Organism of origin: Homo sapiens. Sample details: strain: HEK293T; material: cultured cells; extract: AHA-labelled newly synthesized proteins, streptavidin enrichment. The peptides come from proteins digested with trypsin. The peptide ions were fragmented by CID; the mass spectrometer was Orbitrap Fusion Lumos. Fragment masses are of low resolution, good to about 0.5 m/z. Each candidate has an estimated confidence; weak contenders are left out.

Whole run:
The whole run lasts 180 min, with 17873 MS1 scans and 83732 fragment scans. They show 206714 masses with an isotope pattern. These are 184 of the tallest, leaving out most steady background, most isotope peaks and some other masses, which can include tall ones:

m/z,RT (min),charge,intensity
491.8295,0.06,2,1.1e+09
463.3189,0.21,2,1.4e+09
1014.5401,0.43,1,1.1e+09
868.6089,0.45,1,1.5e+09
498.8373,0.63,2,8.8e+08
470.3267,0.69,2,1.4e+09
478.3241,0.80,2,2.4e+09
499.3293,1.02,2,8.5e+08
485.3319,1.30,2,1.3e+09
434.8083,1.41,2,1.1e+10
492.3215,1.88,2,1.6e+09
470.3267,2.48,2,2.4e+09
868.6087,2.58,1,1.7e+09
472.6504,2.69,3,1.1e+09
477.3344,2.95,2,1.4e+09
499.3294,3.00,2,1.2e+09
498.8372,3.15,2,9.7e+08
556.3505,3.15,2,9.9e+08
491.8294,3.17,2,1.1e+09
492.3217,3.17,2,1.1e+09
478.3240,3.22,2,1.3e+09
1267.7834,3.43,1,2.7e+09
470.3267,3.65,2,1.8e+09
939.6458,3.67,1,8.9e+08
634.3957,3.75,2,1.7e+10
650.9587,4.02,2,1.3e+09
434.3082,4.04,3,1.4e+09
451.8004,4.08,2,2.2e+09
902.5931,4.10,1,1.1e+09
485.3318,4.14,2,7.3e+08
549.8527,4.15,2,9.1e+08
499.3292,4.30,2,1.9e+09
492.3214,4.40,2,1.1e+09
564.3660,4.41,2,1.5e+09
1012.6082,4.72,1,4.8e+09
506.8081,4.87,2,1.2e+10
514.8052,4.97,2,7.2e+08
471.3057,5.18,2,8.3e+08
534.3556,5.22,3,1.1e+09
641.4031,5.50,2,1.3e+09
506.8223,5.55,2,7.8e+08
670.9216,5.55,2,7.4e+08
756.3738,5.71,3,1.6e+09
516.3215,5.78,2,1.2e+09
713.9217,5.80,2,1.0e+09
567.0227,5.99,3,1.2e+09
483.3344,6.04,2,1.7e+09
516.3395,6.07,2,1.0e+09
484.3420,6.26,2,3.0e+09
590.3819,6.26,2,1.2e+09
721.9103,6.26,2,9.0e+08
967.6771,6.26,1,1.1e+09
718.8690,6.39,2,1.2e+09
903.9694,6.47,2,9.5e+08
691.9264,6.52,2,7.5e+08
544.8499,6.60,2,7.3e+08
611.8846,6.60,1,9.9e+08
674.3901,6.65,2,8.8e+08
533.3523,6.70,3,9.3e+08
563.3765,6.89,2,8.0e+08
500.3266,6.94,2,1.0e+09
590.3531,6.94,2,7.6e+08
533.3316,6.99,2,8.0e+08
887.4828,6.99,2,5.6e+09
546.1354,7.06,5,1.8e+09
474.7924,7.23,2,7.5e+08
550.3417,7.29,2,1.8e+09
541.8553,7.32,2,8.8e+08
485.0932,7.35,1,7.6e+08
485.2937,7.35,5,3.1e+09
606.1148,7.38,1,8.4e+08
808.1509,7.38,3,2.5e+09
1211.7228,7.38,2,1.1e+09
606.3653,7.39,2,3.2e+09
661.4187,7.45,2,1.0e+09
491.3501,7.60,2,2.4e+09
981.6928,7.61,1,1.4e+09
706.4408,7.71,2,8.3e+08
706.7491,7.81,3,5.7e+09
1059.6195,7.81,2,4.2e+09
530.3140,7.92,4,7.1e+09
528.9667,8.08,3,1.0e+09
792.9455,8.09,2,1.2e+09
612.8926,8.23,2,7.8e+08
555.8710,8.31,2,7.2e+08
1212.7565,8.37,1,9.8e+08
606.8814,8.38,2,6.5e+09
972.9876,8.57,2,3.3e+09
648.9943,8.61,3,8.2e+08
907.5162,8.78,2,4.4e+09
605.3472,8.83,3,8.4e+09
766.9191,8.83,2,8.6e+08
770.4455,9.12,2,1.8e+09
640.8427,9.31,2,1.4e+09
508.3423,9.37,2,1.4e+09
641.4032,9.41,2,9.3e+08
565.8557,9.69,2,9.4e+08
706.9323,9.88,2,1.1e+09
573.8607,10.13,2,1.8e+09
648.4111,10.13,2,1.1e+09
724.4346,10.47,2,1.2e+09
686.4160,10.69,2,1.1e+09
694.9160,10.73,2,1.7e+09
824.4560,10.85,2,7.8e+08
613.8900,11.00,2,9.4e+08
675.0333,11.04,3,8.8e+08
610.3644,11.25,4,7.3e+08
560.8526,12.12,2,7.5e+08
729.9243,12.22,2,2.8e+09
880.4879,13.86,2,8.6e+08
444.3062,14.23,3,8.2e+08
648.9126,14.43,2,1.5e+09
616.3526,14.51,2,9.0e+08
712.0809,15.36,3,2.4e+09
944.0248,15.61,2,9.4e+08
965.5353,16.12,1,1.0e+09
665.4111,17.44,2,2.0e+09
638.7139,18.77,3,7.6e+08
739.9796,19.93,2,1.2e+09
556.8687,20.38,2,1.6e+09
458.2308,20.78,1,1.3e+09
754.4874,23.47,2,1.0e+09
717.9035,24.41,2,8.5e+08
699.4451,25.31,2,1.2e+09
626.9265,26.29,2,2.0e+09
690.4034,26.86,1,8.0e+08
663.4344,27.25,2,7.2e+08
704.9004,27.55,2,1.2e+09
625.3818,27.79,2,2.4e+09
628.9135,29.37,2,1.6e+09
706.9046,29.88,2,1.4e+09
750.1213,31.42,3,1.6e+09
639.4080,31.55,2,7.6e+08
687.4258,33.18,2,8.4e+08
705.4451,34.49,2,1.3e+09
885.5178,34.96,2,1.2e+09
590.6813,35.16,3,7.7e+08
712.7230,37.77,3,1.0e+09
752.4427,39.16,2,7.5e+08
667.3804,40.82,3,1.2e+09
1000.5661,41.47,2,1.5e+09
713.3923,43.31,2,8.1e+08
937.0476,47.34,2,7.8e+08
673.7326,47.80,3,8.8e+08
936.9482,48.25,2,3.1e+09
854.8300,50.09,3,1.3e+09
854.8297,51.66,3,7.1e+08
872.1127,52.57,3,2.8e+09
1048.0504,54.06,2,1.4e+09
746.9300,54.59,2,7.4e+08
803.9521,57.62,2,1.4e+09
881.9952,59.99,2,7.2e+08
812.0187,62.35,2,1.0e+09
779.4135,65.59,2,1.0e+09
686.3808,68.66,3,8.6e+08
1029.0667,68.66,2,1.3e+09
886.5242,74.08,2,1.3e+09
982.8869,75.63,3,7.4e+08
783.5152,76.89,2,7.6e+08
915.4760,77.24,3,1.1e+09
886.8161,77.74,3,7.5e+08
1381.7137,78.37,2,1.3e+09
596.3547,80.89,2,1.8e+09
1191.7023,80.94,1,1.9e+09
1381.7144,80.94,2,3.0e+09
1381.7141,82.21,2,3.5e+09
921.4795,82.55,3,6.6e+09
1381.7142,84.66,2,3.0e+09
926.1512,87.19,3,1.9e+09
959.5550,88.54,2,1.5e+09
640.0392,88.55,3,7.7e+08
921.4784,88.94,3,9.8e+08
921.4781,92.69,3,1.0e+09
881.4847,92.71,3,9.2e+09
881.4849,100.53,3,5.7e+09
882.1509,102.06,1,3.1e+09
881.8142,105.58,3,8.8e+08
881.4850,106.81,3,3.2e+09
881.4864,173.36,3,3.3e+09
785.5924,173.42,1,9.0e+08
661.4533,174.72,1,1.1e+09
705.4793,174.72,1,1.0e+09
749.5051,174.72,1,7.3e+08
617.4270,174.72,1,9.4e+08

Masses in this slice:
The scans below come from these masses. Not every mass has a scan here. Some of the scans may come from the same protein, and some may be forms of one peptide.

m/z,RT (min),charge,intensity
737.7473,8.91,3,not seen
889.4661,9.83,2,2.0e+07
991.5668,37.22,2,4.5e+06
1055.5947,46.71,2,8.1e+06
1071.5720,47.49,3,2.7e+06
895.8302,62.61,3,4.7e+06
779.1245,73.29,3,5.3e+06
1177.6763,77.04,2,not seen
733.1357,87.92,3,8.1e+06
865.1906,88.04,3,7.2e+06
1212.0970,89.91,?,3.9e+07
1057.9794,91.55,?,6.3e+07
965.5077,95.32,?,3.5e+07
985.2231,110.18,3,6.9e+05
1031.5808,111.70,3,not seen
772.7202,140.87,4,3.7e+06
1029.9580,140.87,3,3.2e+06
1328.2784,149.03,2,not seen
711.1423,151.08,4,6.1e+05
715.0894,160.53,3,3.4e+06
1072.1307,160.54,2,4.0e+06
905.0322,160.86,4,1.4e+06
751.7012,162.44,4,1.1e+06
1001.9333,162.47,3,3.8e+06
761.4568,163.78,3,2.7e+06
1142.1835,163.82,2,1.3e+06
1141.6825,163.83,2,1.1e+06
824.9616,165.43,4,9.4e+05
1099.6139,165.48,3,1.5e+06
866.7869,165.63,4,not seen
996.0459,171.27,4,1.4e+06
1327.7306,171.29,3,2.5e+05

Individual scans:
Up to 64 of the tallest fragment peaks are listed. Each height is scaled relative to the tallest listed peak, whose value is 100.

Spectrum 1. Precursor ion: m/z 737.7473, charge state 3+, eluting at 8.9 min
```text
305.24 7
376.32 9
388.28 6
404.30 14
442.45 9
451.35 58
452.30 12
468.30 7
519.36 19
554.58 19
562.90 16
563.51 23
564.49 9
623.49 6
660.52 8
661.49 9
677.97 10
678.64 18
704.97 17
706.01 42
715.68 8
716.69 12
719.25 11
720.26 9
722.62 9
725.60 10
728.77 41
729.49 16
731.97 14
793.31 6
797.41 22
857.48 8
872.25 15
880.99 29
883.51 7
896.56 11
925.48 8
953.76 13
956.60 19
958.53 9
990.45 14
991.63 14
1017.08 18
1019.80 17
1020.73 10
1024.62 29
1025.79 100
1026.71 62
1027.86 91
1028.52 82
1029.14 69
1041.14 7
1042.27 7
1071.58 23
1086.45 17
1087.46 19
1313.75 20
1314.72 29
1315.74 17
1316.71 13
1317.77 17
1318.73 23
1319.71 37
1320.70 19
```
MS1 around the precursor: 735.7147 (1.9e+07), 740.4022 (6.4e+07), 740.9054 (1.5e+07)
Annotation: 451.35: y1 | 883.51: y2 | 442.45: y2 2+ | 562.90: y4 2+ | 677.97: y6 2+ | 468.30: b1 | 857.48: b4 | 1087.46: b6 | 880.99: b9 2+ | 731.97: p-H2O 3+ | 452.30: y1 isotope
Proposed sequence: (tmtpro)-YMEEN(deam)DQLK(tmtpro)K(tmtpro)
Estimated confidence: 15%
Could also be: (tmtpro)-YMEENDQ(deam)LK(tmtpro)K(tmtpro) [15%]; (tmtpro)-YMEENDQLK(tmtpro)K(tmtpro) as its M+1 isotope [10%]

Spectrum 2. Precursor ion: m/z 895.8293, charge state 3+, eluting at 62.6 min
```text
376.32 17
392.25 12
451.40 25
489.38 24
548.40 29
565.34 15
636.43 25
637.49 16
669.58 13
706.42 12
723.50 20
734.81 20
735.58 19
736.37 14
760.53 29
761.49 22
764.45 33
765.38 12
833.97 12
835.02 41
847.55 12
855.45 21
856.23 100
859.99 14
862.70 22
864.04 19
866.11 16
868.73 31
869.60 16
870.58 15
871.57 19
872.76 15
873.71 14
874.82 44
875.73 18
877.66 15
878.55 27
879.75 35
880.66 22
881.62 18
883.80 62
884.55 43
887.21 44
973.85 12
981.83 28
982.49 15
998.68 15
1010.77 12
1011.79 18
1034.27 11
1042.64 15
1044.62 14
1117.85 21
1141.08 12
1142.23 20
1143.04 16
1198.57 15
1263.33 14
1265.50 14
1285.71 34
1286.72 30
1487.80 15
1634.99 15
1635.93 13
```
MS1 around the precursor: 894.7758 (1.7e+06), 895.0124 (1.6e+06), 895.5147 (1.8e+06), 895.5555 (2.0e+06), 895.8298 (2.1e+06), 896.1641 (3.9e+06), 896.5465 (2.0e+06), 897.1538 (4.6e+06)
Annotation: 451.40: y1 | 565.34: y2 | 723.50: y4 | 998.68: y6 | 1198.57: y8 | 760.53: b4 | 1487.80: b11 | 982.49: b15 2+ | 1010.77: b16 2+ | 548.40: y2-NH3 | 706.42: y4-NH3
Proposed sequence: (tmtpro)-LTLQPVDN(deam)STISLQM(ox)GTNK(tmtpro)
Estimated confidence: 30%
Could also be: (tmtpro)-LTLQ(deam)PVDNSTISLQM(ox)GTNK(tmtpro) [25%]; (tmtpro)-LTLQPVDNSTISLQM(ox)GTNK(tmtpro) as its M+1 isotope [15%]

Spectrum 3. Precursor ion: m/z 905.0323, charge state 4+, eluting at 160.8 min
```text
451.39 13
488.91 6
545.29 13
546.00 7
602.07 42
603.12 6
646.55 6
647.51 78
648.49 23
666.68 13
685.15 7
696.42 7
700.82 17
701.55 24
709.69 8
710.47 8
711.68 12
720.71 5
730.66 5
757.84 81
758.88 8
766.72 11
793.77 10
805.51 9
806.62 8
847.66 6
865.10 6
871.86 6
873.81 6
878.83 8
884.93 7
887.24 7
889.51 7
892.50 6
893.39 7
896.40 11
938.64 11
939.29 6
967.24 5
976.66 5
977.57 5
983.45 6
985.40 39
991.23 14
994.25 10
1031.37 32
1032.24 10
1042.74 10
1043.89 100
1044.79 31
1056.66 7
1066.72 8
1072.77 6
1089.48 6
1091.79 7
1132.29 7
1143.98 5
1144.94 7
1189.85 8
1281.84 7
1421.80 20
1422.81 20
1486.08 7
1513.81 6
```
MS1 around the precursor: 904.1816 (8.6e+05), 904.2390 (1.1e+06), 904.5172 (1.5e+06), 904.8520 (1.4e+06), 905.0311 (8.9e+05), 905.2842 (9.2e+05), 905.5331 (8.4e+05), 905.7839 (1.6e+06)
Annotation: 451.39: y1 | 647.51: y3 | 805.51: y5 | 730.66: y11 2+ | 1043.89: y14 2+ | 847.66: b5 | 976.66: b6 | 602.07: b8 2+ | 766.72: b11 2+ | 1031.37: b13 2+ | 1486.08: b22 2+ | 701.55: y4-NH3 | 648.49: y3 isotope
Proposed sequence: (tmtpro)-LQGIMELIESIPK(tmtpro)PEPVTEVSAPVK(tmtpro)
Estimated confidence: 99%
Could also be: none in contention

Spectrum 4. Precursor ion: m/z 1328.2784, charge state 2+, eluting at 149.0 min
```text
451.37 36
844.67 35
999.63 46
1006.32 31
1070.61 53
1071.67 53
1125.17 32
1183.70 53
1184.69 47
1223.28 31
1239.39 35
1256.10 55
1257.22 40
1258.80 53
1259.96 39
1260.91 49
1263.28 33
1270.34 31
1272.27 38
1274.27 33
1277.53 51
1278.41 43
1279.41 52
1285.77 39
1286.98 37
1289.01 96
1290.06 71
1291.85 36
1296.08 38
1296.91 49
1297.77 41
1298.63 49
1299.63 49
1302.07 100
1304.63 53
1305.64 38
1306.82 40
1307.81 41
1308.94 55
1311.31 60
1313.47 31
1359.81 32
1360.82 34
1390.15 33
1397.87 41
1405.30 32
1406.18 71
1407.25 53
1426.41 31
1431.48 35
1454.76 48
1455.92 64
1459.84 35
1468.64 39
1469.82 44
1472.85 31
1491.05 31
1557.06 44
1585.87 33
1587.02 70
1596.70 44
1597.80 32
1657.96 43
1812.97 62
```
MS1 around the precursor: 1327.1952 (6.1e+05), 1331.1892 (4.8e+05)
Annotation: 451.37: y1 | 999.63: y6 | 1070.61: y7 | 1183.70: y8 | 1296.91: y9 | 1397.87: y10 | 844.67: b5 | 1258.80: b9 | 1359.81: b10 | 1472.85: b11 | 1184.69: y8 isotope | 1259.96: b9 isotope | 1297.77: y9 isotope | 1360.82: b10 isotope
Proposed sequence: (tmtpro)-LVTLISQQATLLASNEAFK(tmtpro)
Estimated confidence: 99%
Could also be: none in contention

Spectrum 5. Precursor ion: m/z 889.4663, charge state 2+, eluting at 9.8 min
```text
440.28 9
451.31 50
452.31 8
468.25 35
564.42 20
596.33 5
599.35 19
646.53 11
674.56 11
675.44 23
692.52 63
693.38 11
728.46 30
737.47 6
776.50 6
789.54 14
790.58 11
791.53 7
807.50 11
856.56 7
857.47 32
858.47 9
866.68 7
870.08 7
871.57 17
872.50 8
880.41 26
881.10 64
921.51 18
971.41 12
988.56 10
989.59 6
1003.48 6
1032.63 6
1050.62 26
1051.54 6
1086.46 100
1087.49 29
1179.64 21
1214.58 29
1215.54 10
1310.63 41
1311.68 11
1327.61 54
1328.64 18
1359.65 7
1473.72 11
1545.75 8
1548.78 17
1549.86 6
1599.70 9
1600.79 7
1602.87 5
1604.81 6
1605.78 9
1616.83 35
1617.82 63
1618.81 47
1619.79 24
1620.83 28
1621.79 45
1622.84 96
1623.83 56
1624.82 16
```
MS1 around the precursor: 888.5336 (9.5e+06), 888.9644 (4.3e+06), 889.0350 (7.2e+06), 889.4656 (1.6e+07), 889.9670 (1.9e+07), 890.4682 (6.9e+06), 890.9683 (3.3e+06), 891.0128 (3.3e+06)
Annotation: 451.31: y1 | 564.42: y2 | 692.52: y3 | 807.50: y4 | 921.51: y5 | 1050.62: y6 | 1179.64: y7 | 1310.63: y8 | 468.25: b1 | 599.35: b2 | 728.46: b3 | 857.47: b4 | 971.41: b5 | 1086.46: b6 | 1214.58: b7 | 1327.61: b8 | 674.56: y3-H2O | 675.44: y3-NH3 | 789.54: y4-H2O | 1032.63: y6-H2O | 440.28: a1 | 880.41: p-H2O 2+ | 693.38: y3 isotope | 858.47: b4 isotope | 1051.54: y6 isotope | 1087.49: b6 isotope | 1215.54: b7 isotope | 1311.68: y8 isotope | 1328.64: b8 isotope
Proposed sequence: (tmtpro)-YMEENDQLK(tmtpro)
Estimated confidence: 99%
Could also be: none in contention

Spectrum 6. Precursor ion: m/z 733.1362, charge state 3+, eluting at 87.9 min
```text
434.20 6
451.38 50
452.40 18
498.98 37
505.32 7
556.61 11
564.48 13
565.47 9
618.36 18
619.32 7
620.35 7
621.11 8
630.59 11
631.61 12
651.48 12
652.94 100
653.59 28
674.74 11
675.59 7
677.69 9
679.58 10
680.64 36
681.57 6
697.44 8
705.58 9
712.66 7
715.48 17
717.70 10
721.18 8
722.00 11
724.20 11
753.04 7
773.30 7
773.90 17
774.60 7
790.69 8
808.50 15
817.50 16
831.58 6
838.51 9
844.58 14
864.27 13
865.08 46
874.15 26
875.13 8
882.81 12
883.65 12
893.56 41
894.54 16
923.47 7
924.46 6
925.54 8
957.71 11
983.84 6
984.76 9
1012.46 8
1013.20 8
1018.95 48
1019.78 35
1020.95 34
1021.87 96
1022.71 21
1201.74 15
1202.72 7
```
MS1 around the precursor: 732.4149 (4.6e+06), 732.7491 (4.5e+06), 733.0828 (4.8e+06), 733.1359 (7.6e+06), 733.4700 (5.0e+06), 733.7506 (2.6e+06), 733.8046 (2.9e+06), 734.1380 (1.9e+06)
Annotation: 451.38: y1 | 498.98: y3 2+ | 556.61: y4 2+ | 621.11: y5 2+ | 677.69: y6 2+ | 790.69: y8 2+ | 882.81: y10 2+ | 434.20: b1 | 505.32: b2 | 618.36: b3 | 844.58: b5 | 957.71: b6 | 1201.74: b8 | 865.08: b10-H2O 2+ | 452.40: y1 isotope | 619.32: b3 isotope | 1202.72: b8 isotope
Proposed sequence: (tmtpro)-EALLLLEDIK(tmtpro)K(tmtpro)
Estimated confidence: 98%
Could also be: none in contention

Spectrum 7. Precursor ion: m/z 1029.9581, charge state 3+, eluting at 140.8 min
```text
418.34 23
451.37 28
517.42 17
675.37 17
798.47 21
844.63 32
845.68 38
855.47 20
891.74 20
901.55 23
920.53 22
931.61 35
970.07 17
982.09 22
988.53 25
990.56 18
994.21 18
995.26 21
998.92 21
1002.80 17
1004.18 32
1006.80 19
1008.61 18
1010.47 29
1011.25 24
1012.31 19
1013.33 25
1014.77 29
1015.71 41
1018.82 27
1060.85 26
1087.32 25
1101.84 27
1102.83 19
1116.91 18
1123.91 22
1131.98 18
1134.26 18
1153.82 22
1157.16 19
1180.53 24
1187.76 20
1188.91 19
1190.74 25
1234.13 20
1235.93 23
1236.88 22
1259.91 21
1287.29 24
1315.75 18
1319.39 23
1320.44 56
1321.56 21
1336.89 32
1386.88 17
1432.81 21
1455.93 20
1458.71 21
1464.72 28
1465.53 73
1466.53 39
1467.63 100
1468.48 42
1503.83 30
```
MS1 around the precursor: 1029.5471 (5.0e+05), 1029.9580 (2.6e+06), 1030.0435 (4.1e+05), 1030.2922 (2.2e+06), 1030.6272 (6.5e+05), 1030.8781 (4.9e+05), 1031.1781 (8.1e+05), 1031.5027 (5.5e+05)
Annotation: 451.37: y1 | 1101.84: y4 | 1235.93: y17 2+ | 418.34: b1 | 517.42: b2 | 844.63: b5 | 931.61: b6 | 1187.76: b8 | 994.21: b16 2+ | 1319.39: b19 2+ | 1102.83: y4 isotope | 1188.91: b8 isotope
Proposed sequence: (tmtpro)-LVTLISQQATLLASNEAFK(tmtpro)K(tmtpro)
Estimated confidence: 90%
Could also be: none in contention

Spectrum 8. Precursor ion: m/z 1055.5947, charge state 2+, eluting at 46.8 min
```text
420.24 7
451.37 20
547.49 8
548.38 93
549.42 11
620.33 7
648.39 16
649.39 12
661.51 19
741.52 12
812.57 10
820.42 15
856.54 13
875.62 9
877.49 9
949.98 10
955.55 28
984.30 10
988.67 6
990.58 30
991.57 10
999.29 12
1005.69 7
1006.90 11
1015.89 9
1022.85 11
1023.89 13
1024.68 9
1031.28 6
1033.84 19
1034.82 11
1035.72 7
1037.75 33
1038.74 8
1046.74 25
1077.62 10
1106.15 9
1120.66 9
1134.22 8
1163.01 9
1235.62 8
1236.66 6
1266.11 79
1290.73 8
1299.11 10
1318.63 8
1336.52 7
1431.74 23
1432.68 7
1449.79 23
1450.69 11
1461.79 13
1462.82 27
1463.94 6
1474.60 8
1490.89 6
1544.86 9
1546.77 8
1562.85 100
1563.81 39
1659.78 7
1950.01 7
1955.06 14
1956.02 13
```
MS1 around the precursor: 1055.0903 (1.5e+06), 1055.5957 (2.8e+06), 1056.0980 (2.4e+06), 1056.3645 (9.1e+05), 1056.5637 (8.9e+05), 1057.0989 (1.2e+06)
Annotation: 451.37: y1 | 548.38: y2 | 661.51: y3 | 875.62: y5 | 1033.84: y7 | 1120.66: y8 | 1290.73: y10 | 1490.89: y12 | 420.24: b1 | 620.33: b3 | 820.42: b5 | 877.49: b6 | 990.58: b7 | 1077.62: b8 | 1235.62: b10 | 1336.52: b11 | 1449.79: b12 | 1562.85: b13 | 1659.78: b14 | 1318.63: b11-H2O | 1431.74: b12-H2O | 1544.86: b13-H2O | 1046.74: p-H2O 2+ | 549.42: y2 isotope | 991.57: b7 isotope | 1034.82: y7 isotope | 1236.66: b10 isotope | 1432.68: b12-H2O isotope | 1450.69: b12 isotope | 1563.81: b13 isotope
Proposed sequence: (tmtpro)-DAEAEGLSGTTLLPK(tmtpro)
Estimated confidence: 99%
Could also be: none in contention

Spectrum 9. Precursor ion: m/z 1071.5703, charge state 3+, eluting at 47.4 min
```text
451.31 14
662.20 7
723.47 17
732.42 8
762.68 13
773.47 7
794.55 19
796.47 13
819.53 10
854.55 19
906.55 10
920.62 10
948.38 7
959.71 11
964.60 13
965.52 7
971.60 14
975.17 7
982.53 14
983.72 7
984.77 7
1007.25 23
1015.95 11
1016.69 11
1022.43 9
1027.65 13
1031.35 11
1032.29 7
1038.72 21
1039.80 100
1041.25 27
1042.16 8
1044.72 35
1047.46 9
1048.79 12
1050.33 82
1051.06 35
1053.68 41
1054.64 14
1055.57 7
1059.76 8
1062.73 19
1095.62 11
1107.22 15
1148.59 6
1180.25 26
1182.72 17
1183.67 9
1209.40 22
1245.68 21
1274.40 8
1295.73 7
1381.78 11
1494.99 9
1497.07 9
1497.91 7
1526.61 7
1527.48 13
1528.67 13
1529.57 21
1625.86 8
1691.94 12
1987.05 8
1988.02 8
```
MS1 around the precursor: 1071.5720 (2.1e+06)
Annotation: 451.31: y1 | 723.47: y4 | 854.55: y5 | 982.53: y6 | 1095.62: y7 | 1182.72: y8 | 1295.73: y9 | 1497.91: y11 | 1625.86: y12 | 1209.40: y16 2+ | 796.47: b4 | 794.55: b8 2+ | 959.71: b11 2+ | 1015.95: b12 2+ | 1059.76: b13 2+ | 1180.25: b15 2+ | 1245.68: b16 2+ | 1274.40: b17 2+ | 964.60: y6-H2O | 1007.25: b12-H2O 2+ | 1107.22: b14-H2O 2+ | 983.72: y6 isotope | 1183.67: y8 isotope
Proposed sequence: (tmtpro)-M(ox)QTDK(tmtpro)PFDQTTISLQMGTNK(tmtpro)
Estimated confidence: 99%
Could also be: none in contention

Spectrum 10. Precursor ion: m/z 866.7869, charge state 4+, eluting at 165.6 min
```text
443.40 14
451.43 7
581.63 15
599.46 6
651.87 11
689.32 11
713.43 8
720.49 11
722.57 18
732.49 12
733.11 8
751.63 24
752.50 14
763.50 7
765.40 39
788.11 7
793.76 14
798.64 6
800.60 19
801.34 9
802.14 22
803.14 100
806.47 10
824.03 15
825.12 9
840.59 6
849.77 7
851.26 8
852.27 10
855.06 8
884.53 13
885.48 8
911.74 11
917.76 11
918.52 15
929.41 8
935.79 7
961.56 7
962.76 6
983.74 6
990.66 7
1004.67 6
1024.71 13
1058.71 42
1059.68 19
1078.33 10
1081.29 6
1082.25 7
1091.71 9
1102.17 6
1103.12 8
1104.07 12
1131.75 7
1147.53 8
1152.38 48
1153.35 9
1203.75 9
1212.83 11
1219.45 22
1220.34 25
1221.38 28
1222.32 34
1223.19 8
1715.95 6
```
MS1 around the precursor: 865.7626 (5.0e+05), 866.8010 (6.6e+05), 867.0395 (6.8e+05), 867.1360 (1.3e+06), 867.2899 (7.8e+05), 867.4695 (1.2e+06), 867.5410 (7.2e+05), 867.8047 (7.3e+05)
Annotation: 763.50: y7 | 961.56: y9 | 1058.71: y10 | 1104.07: y17 2+ | 1152.38: y18 2+ | 798.64: b5 | 911.74: b6 | 1024.71: b7 | 581.63: b8 2+ | 722.57: b14 3+ | 1147.53: b15 2+ | 765.40: b15 3+ | 1203.75: b16 2+ | 803.14: b16 3+ | 1059.68: y10 isotope
Proposed sequence: (tmtpro)-LPLGLLLHPFK(tmtpro)DLVQLPVVTSSTIVR
Estimated confidence: 99%
Could also be: none in contention

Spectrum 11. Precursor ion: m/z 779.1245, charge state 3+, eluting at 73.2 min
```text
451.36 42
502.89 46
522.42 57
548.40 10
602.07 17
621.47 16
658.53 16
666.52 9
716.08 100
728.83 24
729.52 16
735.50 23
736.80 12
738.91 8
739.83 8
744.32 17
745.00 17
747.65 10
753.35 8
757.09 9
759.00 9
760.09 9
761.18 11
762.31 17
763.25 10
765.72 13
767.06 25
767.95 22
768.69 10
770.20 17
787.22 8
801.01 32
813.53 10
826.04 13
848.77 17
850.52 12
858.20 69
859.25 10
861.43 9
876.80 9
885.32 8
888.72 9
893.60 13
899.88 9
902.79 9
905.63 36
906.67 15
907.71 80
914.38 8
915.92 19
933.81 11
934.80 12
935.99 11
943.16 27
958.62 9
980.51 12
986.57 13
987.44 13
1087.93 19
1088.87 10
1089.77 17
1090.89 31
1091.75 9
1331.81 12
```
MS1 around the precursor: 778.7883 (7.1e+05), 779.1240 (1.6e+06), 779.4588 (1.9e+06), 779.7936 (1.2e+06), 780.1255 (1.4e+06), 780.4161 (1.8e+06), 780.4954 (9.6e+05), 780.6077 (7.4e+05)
Annotation: 451.36: y1 | 522.42: y2 | 621.47: y3 | 735.50: y4 | 905.63: y6 | 1331.81: y10 | 666.52: y10 2+ | 548.40: b2 | 502.89: b6 2+ | 602.07: b8 2+ | 658.53: b9 2+ | 716.08: b10 2+ | 801.01: b12 2+ | 858.20: b13 2+ | 907.71: b14 2+ | 943.16: b15 2+ | 986.57: b6-H2O | 906.67: y6 isotope
Proposed sequence: (tmtpro)-SRPPFDVVIDGLNVAK(tmtpro)
Estimated confidence: 99%
Could also be: none in contention

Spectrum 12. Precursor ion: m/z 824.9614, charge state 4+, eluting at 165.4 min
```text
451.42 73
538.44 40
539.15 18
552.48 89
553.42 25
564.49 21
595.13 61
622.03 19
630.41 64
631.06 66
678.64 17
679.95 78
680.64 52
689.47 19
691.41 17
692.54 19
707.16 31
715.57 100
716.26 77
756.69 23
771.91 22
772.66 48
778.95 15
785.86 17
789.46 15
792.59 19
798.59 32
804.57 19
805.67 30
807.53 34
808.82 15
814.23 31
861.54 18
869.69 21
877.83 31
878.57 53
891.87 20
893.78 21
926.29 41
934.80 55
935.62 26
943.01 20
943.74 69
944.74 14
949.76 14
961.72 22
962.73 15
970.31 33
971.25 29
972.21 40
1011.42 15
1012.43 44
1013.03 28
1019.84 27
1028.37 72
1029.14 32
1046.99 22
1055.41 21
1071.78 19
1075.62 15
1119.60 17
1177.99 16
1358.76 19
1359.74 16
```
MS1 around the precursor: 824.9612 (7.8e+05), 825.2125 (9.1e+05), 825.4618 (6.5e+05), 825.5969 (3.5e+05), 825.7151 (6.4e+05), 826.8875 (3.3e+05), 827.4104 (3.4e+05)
Annotation: 451.42: y1 | 552.48: y2 | 715.57: y3 | 943.74: y5 | 622.03: y8 2+ | 678.64: y9 2+ | 707.16: y10 2+ | 756.69: y11 2+ | 814.23: y12 2+ | 934.80: y14 2+ | 970.31: y15 2+ | 1019.84: y16 2+ | 1055.41: y17 2+ | 689.47: b4 | 1075.62: b7 | 1358.76: b10 | 771.91: b12 2+ | 893.78: b14 2+ | 943.01: b15 2+ | 1028.37: b17 2+ | 1071.78: b18 2+ | 1177.99: b20 2+ | 553.42: y2 isotope | 944.74: y5 isotope | 1359.74: b10 isotope
Proposed sequence: (tmtpro)-AELAEQEIAVALQDVGISLVNNYTK(tmtpro)
Estimated confidence: 99%
Could also be: none in contention

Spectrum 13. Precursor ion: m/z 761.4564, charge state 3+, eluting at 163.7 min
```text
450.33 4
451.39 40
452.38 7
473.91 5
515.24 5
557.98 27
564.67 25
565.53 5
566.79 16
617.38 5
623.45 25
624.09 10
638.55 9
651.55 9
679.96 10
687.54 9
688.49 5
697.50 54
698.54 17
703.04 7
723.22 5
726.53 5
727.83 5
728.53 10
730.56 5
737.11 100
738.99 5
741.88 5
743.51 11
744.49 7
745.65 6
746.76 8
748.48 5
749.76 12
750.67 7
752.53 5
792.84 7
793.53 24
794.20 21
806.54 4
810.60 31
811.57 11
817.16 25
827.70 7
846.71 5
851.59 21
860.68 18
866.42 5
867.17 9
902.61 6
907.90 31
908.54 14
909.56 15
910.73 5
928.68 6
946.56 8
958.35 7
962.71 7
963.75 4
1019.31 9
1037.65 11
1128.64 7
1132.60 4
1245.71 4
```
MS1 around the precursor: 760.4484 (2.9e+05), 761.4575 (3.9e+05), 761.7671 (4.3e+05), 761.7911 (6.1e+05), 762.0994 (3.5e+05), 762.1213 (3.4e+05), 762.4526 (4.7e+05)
Annotation: 697.50: y6 | 810.60: y7 | 909.56: y8 | 1037.65: y9 | 617.38: b3 | 730.56: b4 | 946.56: b6 | 1132.60: b7 | 1245.71: b8 | 623.45: b8 2+ | 687.54: b9 2+ | 737.11: b10 2+ | 962.71: b14 2+ | 1019.31: b15 2+ | 793.53: b11 2+ or y7-NH3 | 698.54: y6 isotope | 811.57: y7 isotope | 910.73: y8 isotope
Proposed sequence: (tmtpro)-AIQIDTWLQVIPQLIAR
Estimated confidence: 99%
Could also be: none in contention

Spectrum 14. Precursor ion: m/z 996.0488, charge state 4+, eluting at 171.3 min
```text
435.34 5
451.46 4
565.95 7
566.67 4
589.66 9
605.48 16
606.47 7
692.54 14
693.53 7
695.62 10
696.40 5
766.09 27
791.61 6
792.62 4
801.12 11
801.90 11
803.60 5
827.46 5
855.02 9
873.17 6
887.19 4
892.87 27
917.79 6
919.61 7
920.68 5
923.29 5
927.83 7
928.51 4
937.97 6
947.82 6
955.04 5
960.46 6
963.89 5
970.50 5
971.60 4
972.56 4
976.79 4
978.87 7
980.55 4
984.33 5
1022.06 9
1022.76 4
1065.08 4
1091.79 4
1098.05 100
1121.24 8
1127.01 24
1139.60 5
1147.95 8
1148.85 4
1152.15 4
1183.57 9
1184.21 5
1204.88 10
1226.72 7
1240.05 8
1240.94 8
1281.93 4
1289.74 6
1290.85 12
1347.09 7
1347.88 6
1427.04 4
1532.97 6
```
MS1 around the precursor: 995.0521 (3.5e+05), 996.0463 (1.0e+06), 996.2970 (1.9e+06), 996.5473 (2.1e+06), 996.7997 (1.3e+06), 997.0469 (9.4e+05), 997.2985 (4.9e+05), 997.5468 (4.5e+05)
Annotation: 435.34: y3 | 605.48: y5 | 692.54: y6 | 791.61: y7 | 919.61: y8 | 1289.74: y12 | 589.66: b5 2+ | 695.62: b7 2+ | 801.12: b9 2+ | 927.83: b12 2+ | 984.33: b13 2+ | 1098.05: b15 2+ | 1147.95: b16 2+ | 1240.05: b18 2+ | 1347.09: b20 2+ | 947.82: b3-H2O | 606.47: y5 isotope | 693.53: y6 isotope | 792.62: y7 isotope | 920.68: y8 isotope
Proposed sequence: (tmtpro)-LK(tmtpro)DPDPDPNPGVINNVLATIGELAQVSGLEMR
Estimated confidence: 90%
Could also be: none in contention

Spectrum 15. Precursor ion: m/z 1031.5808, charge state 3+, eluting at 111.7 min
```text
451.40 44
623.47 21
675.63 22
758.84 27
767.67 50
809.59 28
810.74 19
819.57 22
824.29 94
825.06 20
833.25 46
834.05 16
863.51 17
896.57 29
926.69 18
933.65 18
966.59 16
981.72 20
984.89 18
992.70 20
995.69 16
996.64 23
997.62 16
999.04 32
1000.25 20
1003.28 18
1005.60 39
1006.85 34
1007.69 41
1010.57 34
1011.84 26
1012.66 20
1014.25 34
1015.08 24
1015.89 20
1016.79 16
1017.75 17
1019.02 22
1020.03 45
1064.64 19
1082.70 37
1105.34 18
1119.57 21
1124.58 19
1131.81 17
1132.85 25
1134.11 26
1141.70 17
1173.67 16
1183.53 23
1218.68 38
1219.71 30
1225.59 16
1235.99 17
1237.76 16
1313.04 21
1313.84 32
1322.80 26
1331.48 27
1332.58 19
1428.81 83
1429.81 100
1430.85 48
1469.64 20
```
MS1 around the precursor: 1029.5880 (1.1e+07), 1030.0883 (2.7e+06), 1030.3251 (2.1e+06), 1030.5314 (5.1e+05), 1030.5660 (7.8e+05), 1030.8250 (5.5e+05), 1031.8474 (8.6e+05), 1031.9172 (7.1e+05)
Annotation: 1131.81: y11 | 1428.81: y14 | 1141.70: y23 2+ | 995.69: b7 | 675.63: b11 2+ | 833.25: b14 2+ | 981.72: b17 2+ | 1064.64: b8-H2O | 1218.68: b10-H2O | 824.29: b14-H2O 2+ | 896.57: a6 | 1082.70: b8 or b19 2+
Proposed sequence: (tmtpro)-GLAHQLASPGLTTLPEASDVGSITLALR
Estimated confidence: 90%
Could also be: none in contention

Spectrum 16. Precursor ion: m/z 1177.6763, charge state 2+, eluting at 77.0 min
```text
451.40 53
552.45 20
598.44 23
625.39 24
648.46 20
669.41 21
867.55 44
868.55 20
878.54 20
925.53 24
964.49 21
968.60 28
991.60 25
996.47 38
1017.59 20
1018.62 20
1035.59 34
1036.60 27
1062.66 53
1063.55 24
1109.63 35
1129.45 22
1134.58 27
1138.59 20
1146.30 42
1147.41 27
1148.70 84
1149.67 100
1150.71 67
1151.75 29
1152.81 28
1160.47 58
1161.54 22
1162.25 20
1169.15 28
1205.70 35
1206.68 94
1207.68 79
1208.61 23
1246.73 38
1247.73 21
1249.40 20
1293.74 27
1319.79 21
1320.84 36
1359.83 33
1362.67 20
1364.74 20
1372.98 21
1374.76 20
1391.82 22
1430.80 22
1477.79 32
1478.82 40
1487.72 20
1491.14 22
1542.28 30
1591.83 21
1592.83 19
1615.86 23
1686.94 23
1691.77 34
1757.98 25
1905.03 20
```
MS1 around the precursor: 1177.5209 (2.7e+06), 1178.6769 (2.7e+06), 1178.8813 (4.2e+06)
Annotation: 451.40: y1 | 598.44: y2 | 669.41: y3 | 868.55: y5 | 1149.67: y8 | 1206.68: y9 | 1319.79: y10 | 1477.79: y12 | 648.46: b3 | 964.49: b6 | 1035.59: b7 | 1148.70: b8 | 1205.70: b9 | 1017.59: b7-H2O | 1018.62: b7-NH3 | 1036.60: b7 isotope | 1150.71: y8 isotope | 1207.68: y9 isotope
Proposed sequence: (tmtpro)-TLETQSALGPALQAAFK(tmtpro)
Estimated confidence: 99%
Could also be: none in contention

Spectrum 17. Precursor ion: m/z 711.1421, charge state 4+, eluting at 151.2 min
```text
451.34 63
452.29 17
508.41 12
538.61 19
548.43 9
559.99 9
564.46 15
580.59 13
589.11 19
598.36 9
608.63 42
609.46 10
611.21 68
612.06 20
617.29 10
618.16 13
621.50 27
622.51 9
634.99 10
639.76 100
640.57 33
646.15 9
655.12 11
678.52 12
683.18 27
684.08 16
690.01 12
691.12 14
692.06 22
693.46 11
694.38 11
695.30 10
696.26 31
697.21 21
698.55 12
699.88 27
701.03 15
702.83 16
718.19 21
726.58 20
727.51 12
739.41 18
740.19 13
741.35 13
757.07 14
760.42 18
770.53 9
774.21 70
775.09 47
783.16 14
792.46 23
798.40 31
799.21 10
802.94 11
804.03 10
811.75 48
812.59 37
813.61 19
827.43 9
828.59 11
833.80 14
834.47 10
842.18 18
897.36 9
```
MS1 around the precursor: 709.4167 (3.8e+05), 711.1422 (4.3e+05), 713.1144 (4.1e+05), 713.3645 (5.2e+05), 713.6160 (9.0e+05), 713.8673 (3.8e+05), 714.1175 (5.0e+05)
Annotation: 451.34: y1 | 564.46: y2 | 621.50: y3 | 696.26: y10 2+ | 739.41: y11 2+ | 726.58: b10 2+ | 783.16: b11 2+ | 811.75: b12 2+ | 452.29: y1 isotope | 622.51: y3 isotope
Proposed sequence: (tmtpro)-NWIEEVTGMSIGPNFQLGLK(tmtpro)
Estimated confidence: 90%
Could also be: none in contention

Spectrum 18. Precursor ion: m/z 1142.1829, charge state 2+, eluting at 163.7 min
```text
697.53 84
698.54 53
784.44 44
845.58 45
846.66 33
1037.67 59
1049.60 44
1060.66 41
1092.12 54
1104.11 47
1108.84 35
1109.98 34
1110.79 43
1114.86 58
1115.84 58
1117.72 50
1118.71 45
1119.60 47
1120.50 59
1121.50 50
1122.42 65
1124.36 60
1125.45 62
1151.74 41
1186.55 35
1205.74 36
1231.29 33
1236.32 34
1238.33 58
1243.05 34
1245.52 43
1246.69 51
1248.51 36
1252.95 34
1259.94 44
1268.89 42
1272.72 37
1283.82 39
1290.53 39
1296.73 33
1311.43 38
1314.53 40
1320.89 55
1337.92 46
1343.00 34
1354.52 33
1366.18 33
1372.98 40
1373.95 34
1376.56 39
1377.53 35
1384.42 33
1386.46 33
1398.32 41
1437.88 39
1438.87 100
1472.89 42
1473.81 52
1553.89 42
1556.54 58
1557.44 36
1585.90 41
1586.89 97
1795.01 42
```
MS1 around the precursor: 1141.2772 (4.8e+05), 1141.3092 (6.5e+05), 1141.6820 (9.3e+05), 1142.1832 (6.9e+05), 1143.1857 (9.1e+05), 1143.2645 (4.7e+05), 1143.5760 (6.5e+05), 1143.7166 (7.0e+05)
Annotation: 697.53: y6 | 1037.67: y9 | 1437.88: y12 | 845.58: b5 | 1472.89: b10 | 1585.90: b11
Proposed sequence: (tmtpro)-AIQIDTWLQVIPQLIAR as its M+1 isotope
Estimated confidence: 35%
Could also be: (tmtpro)-AIQIDTWLQVIPQ(deam)LIAR [15%]
The extra dalton could be deamidation or an isotope peak.

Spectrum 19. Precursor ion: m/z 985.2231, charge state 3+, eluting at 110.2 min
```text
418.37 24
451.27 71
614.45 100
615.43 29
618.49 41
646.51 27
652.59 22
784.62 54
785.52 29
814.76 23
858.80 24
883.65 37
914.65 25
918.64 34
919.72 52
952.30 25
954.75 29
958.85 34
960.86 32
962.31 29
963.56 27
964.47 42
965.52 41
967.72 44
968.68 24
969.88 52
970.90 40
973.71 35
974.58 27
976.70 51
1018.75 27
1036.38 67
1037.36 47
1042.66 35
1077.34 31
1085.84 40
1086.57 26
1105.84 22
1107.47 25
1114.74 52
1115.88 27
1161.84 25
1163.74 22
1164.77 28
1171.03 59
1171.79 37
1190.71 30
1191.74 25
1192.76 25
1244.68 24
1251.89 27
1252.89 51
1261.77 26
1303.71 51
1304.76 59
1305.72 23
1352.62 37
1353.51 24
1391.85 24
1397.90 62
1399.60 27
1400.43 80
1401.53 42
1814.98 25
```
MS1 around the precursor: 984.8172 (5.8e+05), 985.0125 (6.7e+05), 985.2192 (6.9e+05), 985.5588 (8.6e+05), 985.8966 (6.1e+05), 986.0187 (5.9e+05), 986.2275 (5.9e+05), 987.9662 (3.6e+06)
Annotation: 451.27: y1 | 614.45: y2 | 784.62: y4 | 883.65: y5 | 1018.75: y17 2+ | 918.64: b6 | 1190.71: b9 | 1303.71: b10 | 652.59: b10 2+ | 914.65: b16 2+ | 1036.38: b18 2+ | 1085.84: b19 2+ | 1171.03: b21 2+ | 1161.84: y20 2+ or b21-H2O 2+ | 615.43: y2 isotope | 785.52: y4 isotope | 1191.74: b9 isotope
Proposed sequence: (tmtpro)-DVLQSASGQLPATAALNEVGIYK(tmtpro)
Estimated confidence: 90%
Could also be: none in contention

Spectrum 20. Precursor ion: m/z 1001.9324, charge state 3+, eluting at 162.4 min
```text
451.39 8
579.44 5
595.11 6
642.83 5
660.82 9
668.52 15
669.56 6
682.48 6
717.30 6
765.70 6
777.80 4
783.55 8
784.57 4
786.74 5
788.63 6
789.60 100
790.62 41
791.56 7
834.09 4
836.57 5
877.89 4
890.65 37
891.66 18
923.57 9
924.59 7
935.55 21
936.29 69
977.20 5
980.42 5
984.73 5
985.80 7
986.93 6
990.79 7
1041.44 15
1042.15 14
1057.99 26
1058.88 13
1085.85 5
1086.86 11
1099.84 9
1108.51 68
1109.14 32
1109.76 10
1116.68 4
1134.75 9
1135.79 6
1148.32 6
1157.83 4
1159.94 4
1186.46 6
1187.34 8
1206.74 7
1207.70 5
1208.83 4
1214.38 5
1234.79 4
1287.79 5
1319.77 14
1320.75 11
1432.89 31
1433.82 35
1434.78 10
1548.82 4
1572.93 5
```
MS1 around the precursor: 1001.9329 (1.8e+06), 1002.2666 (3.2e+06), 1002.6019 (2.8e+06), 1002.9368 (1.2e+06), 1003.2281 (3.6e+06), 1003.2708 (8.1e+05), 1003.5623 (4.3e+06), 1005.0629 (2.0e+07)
Annotation: 451.39: y1 | 579.44: y2 | 789.60: y4 | 890.65: y5 | 1134.75: y7 | 786.74: y11 2+ | 1041.44: y16 2+ | 668.52: b3 | 836.57: b5 | 923.57: b6 | 1206.74: b9 | 1319.77: b10 | 1432.89: b11 | 935.55: b15 2+ | 1057.99: b17 2+ | 1108.51: b18 2+ | 1116.68: y7-H2O | 834.09: y12-H2O 2+ | 669.56: b3 isotope | 790.62: y4 isotope | 891.66: y5 isotope | 924.59: b6 isotope | 1135.79: y7 isotope | 1207.70: b9 isotope | 1320.75: b10 isotope
Proposed sequence: (tmtpro)-YSLPASPSVILPIQVMLTPLQK(tmtpro)
Estimated confidence: 99%
Could also be: none in contention

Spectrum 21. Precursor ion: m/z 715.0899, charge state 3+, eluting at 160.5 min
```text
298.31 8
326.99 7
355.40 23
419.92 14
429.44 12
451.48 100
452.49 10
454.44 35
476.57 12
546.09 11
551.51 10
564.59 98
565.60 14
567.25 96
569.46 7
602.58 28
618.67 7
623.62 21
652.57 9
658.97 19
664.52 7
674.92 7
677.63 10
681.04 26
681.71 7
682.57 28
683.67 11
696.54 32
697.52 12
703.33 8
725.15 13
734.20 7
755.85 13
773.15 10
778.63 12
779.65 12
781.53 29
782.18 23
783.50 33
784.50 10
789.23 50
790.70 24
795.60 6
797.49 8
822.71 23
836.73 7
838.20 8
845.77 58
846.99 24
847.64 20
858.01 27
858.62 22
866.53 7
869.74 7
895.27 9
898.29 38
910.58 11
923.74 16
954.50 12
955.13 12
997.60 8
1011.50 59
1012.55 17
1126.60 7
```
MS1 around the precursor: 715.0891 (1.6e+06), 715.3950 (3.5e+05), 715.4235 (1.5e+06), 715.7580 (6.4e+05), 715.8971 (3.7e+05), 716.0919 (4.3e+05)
Annotation: 451.48: y1 | 564.59: y2 | 677.63: y3 | 778.63: y4 | 623.62: y9 2+ | 681.04: y10 2+ | 789.23: y12 2+ | 845.77: y13 2+ | 895.27: y14 2+ | 923.74: y15 2+ | 298.31: b3 | 355.40: b4 | 454.44: b5 | 696.54: b7 | 783.50: b8 | 1011.50: b10 | 734.20: b15 2+ | 790.70: b16 2+ | 836.73: y13-H2O 2+ | 546.09: b11-H2O 2+ | 781.53: b16-H2O 2+ | 838.20: b17-H2O 2+ | 567.25: y8 2+ or b6 | 452.49: y1 isotope | 565.60: y2 isotope | 697.52: b7 isotope | 784.50: b8 isotope | 1012.55: b10 isotope
Proposed sequence: (ac)-AALGVLESDLPSAVTLLK(tmtpro)
Estimated confidence: 99%
Could also be: none in contention

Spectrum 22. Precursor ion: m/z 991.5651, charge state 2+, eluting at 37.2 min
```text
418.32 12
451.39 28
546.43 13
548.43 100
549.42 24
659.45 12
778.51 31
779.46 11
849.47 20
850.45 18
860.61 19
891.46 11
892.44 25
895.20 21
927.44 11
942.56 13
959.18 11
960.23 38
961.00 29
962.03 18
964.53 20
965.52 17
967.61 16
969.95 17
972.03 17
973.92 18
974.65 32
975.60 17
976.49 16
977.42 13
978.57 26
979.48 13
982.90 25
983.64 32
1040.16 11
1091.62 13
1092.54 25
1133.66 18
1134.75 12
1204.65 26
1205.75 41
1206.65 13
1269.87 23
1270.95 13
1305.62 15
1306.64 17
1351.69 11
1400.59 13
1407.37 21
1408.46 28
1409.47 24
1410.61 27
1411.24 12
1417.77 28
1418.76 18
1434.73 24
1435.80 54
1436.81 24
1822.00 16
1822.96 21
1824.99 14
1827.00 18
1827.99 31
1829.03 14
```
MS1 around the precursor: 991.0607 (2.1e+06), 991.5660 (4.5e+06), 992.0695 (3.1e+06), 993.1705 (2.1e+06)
Annotation: 451.39: y1 | 548.43: y2 | 778.51: y4 | 891.46: y5 | 1133.66: y7 | 1436.81: y10 | 418.32: b1 | 546.43: b2 | 849.47: b5 | 978.57: b6 | 1091.62: b7 | 1204.65: b8 | 1305.62: b9 | 1434.73: b10 | 1417.77: b10-NH3 | 659.45: y3-H2O or y9-H2O 2+ | 549.42: y2 isotope | 779.46: y4 isotope | 979.48: b6 isotope | 1134.75: y7 isotope | 1418.76: b10-NH3 isotope
Proposed sequence: (tmtpro)-LQTSDELLTEPK(tmtpro)
Estimated confidence: 99%
Could also be: none in contention

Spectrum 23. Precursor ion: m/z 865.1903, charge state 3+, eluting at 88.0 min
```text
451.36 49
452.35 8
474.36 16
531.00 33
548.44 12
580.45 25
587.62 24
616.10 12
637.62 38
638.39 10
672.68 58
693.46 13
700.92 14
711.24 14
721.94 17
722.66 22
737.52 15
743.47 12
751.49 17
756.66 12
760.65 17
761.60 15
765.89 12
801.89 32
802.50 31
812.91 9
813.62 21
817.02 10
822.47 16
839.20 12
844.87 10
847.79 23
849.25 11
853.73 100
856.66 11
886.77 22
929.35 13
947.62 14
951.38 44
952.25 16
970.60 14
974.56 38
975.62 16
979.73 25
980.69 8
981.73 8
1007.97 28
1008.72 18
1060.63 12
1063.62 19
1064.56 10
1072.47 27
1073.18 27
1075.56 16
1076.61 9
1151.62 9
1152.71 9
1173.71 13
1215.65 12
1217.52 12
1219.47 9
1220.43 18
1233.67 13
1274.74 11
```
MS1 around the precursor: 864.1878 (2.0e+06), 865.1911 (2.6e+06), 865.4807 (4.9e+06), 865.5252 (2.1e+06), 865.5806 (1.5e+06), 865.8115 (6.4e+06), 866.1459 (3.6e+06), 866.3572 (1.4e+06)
Annotation: 451.36: y1 | 580.45: y2 | 693.46: y3 | 822.47: y4 | 1151.62: y7 | 929.35: y14 2+ | 737.52: b1 | 616.10: b6 2+ | 672.68: b7 2+ | 721.94: b8 2+ | 765.89: b9 2+ | 886.77: b11 2+ | 1007.97: b13 2+ | 1072.47: b14 2+ | 970.60: b4-H2O | 951.38: b12 2+ or y5 | 452.35: y1 isotope
Proposed sequence: (tmtpro)-K(tmtpro)PPGELLVSLEELEK(tmtpro)
Estimated confidence: 99%
Could also be: none in contention

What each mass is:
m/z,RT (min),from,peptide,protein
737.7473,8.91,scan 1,(tmtpro)-YMEEN(deam)DQLK(tmtpro)K(tmtpro) (only a guess),"BCAP31, if the peptide is right"
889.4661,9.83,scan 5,(tmtpro)-YMEENDQLK(tmtpro),BCAP31
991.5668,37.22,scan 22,(tmtpro)-LQTSDELLTEPK(tmtpro),RINT1
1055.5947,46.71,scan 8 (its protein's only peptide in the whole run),(tmtpro)-DAEAEGLSGTTLLPK(tmtpro),RABAC1 (rests on one peptide)
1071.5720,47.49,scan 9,(tmtpro)-M(ox)QTDK(tmtpro)PFDQTTISLQMGTNK(tmtpro),CNN3
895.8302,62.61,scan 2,(tmtpro)-LTLQPVDN(deam)STISLQM(ox)GTNK(tmtpro) (only a guess),"CNN3, if the peptide is right"
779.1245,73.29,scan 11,(tmtpro)-SRPPFDVVIDGLNVAK(tmtpro),PRORP
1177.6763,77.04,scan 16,(tmtpro)-TLETQSALGPALQAAFK(tmtpro),SEC24A
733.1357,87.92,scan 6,(tmtpro)-EALLLLEDIK(tmtpro)K(tmtpro),PRORP
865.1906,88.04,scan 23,(tmtpro)-K(tmtpro)PPGELLVSLEELEK(tmtpro),VPS13A
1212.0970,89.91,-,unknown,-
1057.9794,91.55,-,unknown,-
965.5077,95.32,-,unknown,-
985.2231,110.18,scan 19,(tmtpro)-DVLQSASGQLPATAALNEVGIYK(tmtpro),RINT1
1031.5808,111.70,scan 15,(tmtpro)-GLAHQLASPGLTTLPEASDVGSITLALR,MTOR
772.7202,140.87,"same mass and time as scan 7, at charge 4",(tmtpro)-LVTLISQQATLLASNEAFK(tmtpro)K(tmtpro),BCAP31
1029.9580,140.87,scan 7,(tmtpro)-LVTLISQQATLLASNEAFK(tmtpro)K(tmtpro),BCAP31
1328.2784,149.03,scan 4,(tmtpro)-LVTLISQQATLLASNEAFK(tmtpro),BCAP31
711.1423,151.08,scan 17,(tmtpro)-NWIEEVTGMSIGPNFQLGLK(tmtpro),CNN3
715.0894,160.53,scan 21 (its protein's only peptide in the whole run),(ac)-AALGVLESDLPSAVTLLK(tmtpro),NGDN (rests on one peptide)
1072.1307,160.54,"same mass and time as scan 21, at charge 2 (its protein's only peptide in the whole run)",(ac)-AALGVLESDLPSAVTLLK(tmtpro),NGDN (rests on one peptide)
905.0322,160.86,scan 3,(tmtpro)-LQGIMELIESIPK(tmtpro)PEPVTEVSAPVK(tmtpro),VPS13A
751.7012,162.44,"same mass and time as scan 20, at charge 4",(tmtpro)-YSLPASPSVILPIQVMLTPLQK(tmtpro),RINT1
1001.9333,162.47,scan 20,(tmtpro)-YSLPASPSVILPIQVMLTPLQK(tmtpro),RINT1
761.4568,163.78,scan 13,(tmtpro)-AIQIDTWLQVIPQLIAR,MTOR
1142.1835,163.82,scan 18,(tmtpro)-AIQIDTWLQVIPQLIAR as its M+1 isotope (only a guess),"MTOR, if the peptide is right"
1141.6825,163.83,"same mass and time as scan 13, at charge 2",(tmtpro)-AIQIDTWLQVIPQLIAR,MTOR
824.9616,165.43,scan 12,(tmtpro)-AELAEQEIAVALQDVGISLVNNYTK(tmtpro),VPS13A
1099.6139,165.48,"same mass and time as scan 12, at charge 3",(tmtpro)-AELAEQEIAVALQDVGISLVNNYTK(tmtpro),VPS13A
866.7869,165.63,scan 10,(tmtpro)-LPLGLLLHPFK(tmtpro)DLVQLPVVTSSTIVR,SEC24A
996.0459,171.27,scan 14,(tmtpro)-LK(tmtpro)DPDPDPNPGVINNVLATIGELAQVSGLEMR,MTOR
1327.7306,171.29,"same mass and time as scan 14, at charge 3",(tmtpro)-LK(tmtpro)DPDPDPNPGVINNVLATIGELAQVSGLEMR,MTOR

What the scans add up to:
- Scans 3, 12 and 23: 3 peptides of Intermembrane lipid transfer protein VPS13A (VPS13A, Q96RL7). These scans cover residues 377-391, 782-806 and 2517-2541 of its 3174 residues.
- Scans 4, 5 and 7: 3 peptides of B-cell receptor-associated protein 31 (BCAP31, P51572). These scans cover residues 119-138 and 150-158 of its 246 residues. Scan 1 may belong here too.
- Scans 6 and 11: 2 peptides of Mitochondrial ribonuclease P catalytic subunit (PRORP, O15091). These scans cover residues 228-238 and 400-415 of its 583 residues.
- Scans 9 and 17: 2 peptides of Calponin-3 (CNN3, Q15417). These scans cover residues 34-53 and 193-212 of its 329 residues. Scan 2 may belong here too.
- Scans 10 and 16: 2 peptides of Protein transport protein Sec24A (SEC24A, O95486). These scans cover residues 405-430 and 609-625 of its 1093 residues.
- Scans 13, 14 and 15: 3 peptides of Serine/threonine-protein kinase mTOR (MTOR, P42345). These scans cover residues 560-587, 783-814 and 1929-1945 of its 2549 residues. Scan 18 may belong here too.
- Scans 19, 20 and 22: 3 peptides of RAD50-interacting protein 1 (RINT1, Q6NUQ1). These scans cover residues 277-288, 294-315 and 749-771 of its 792 residues.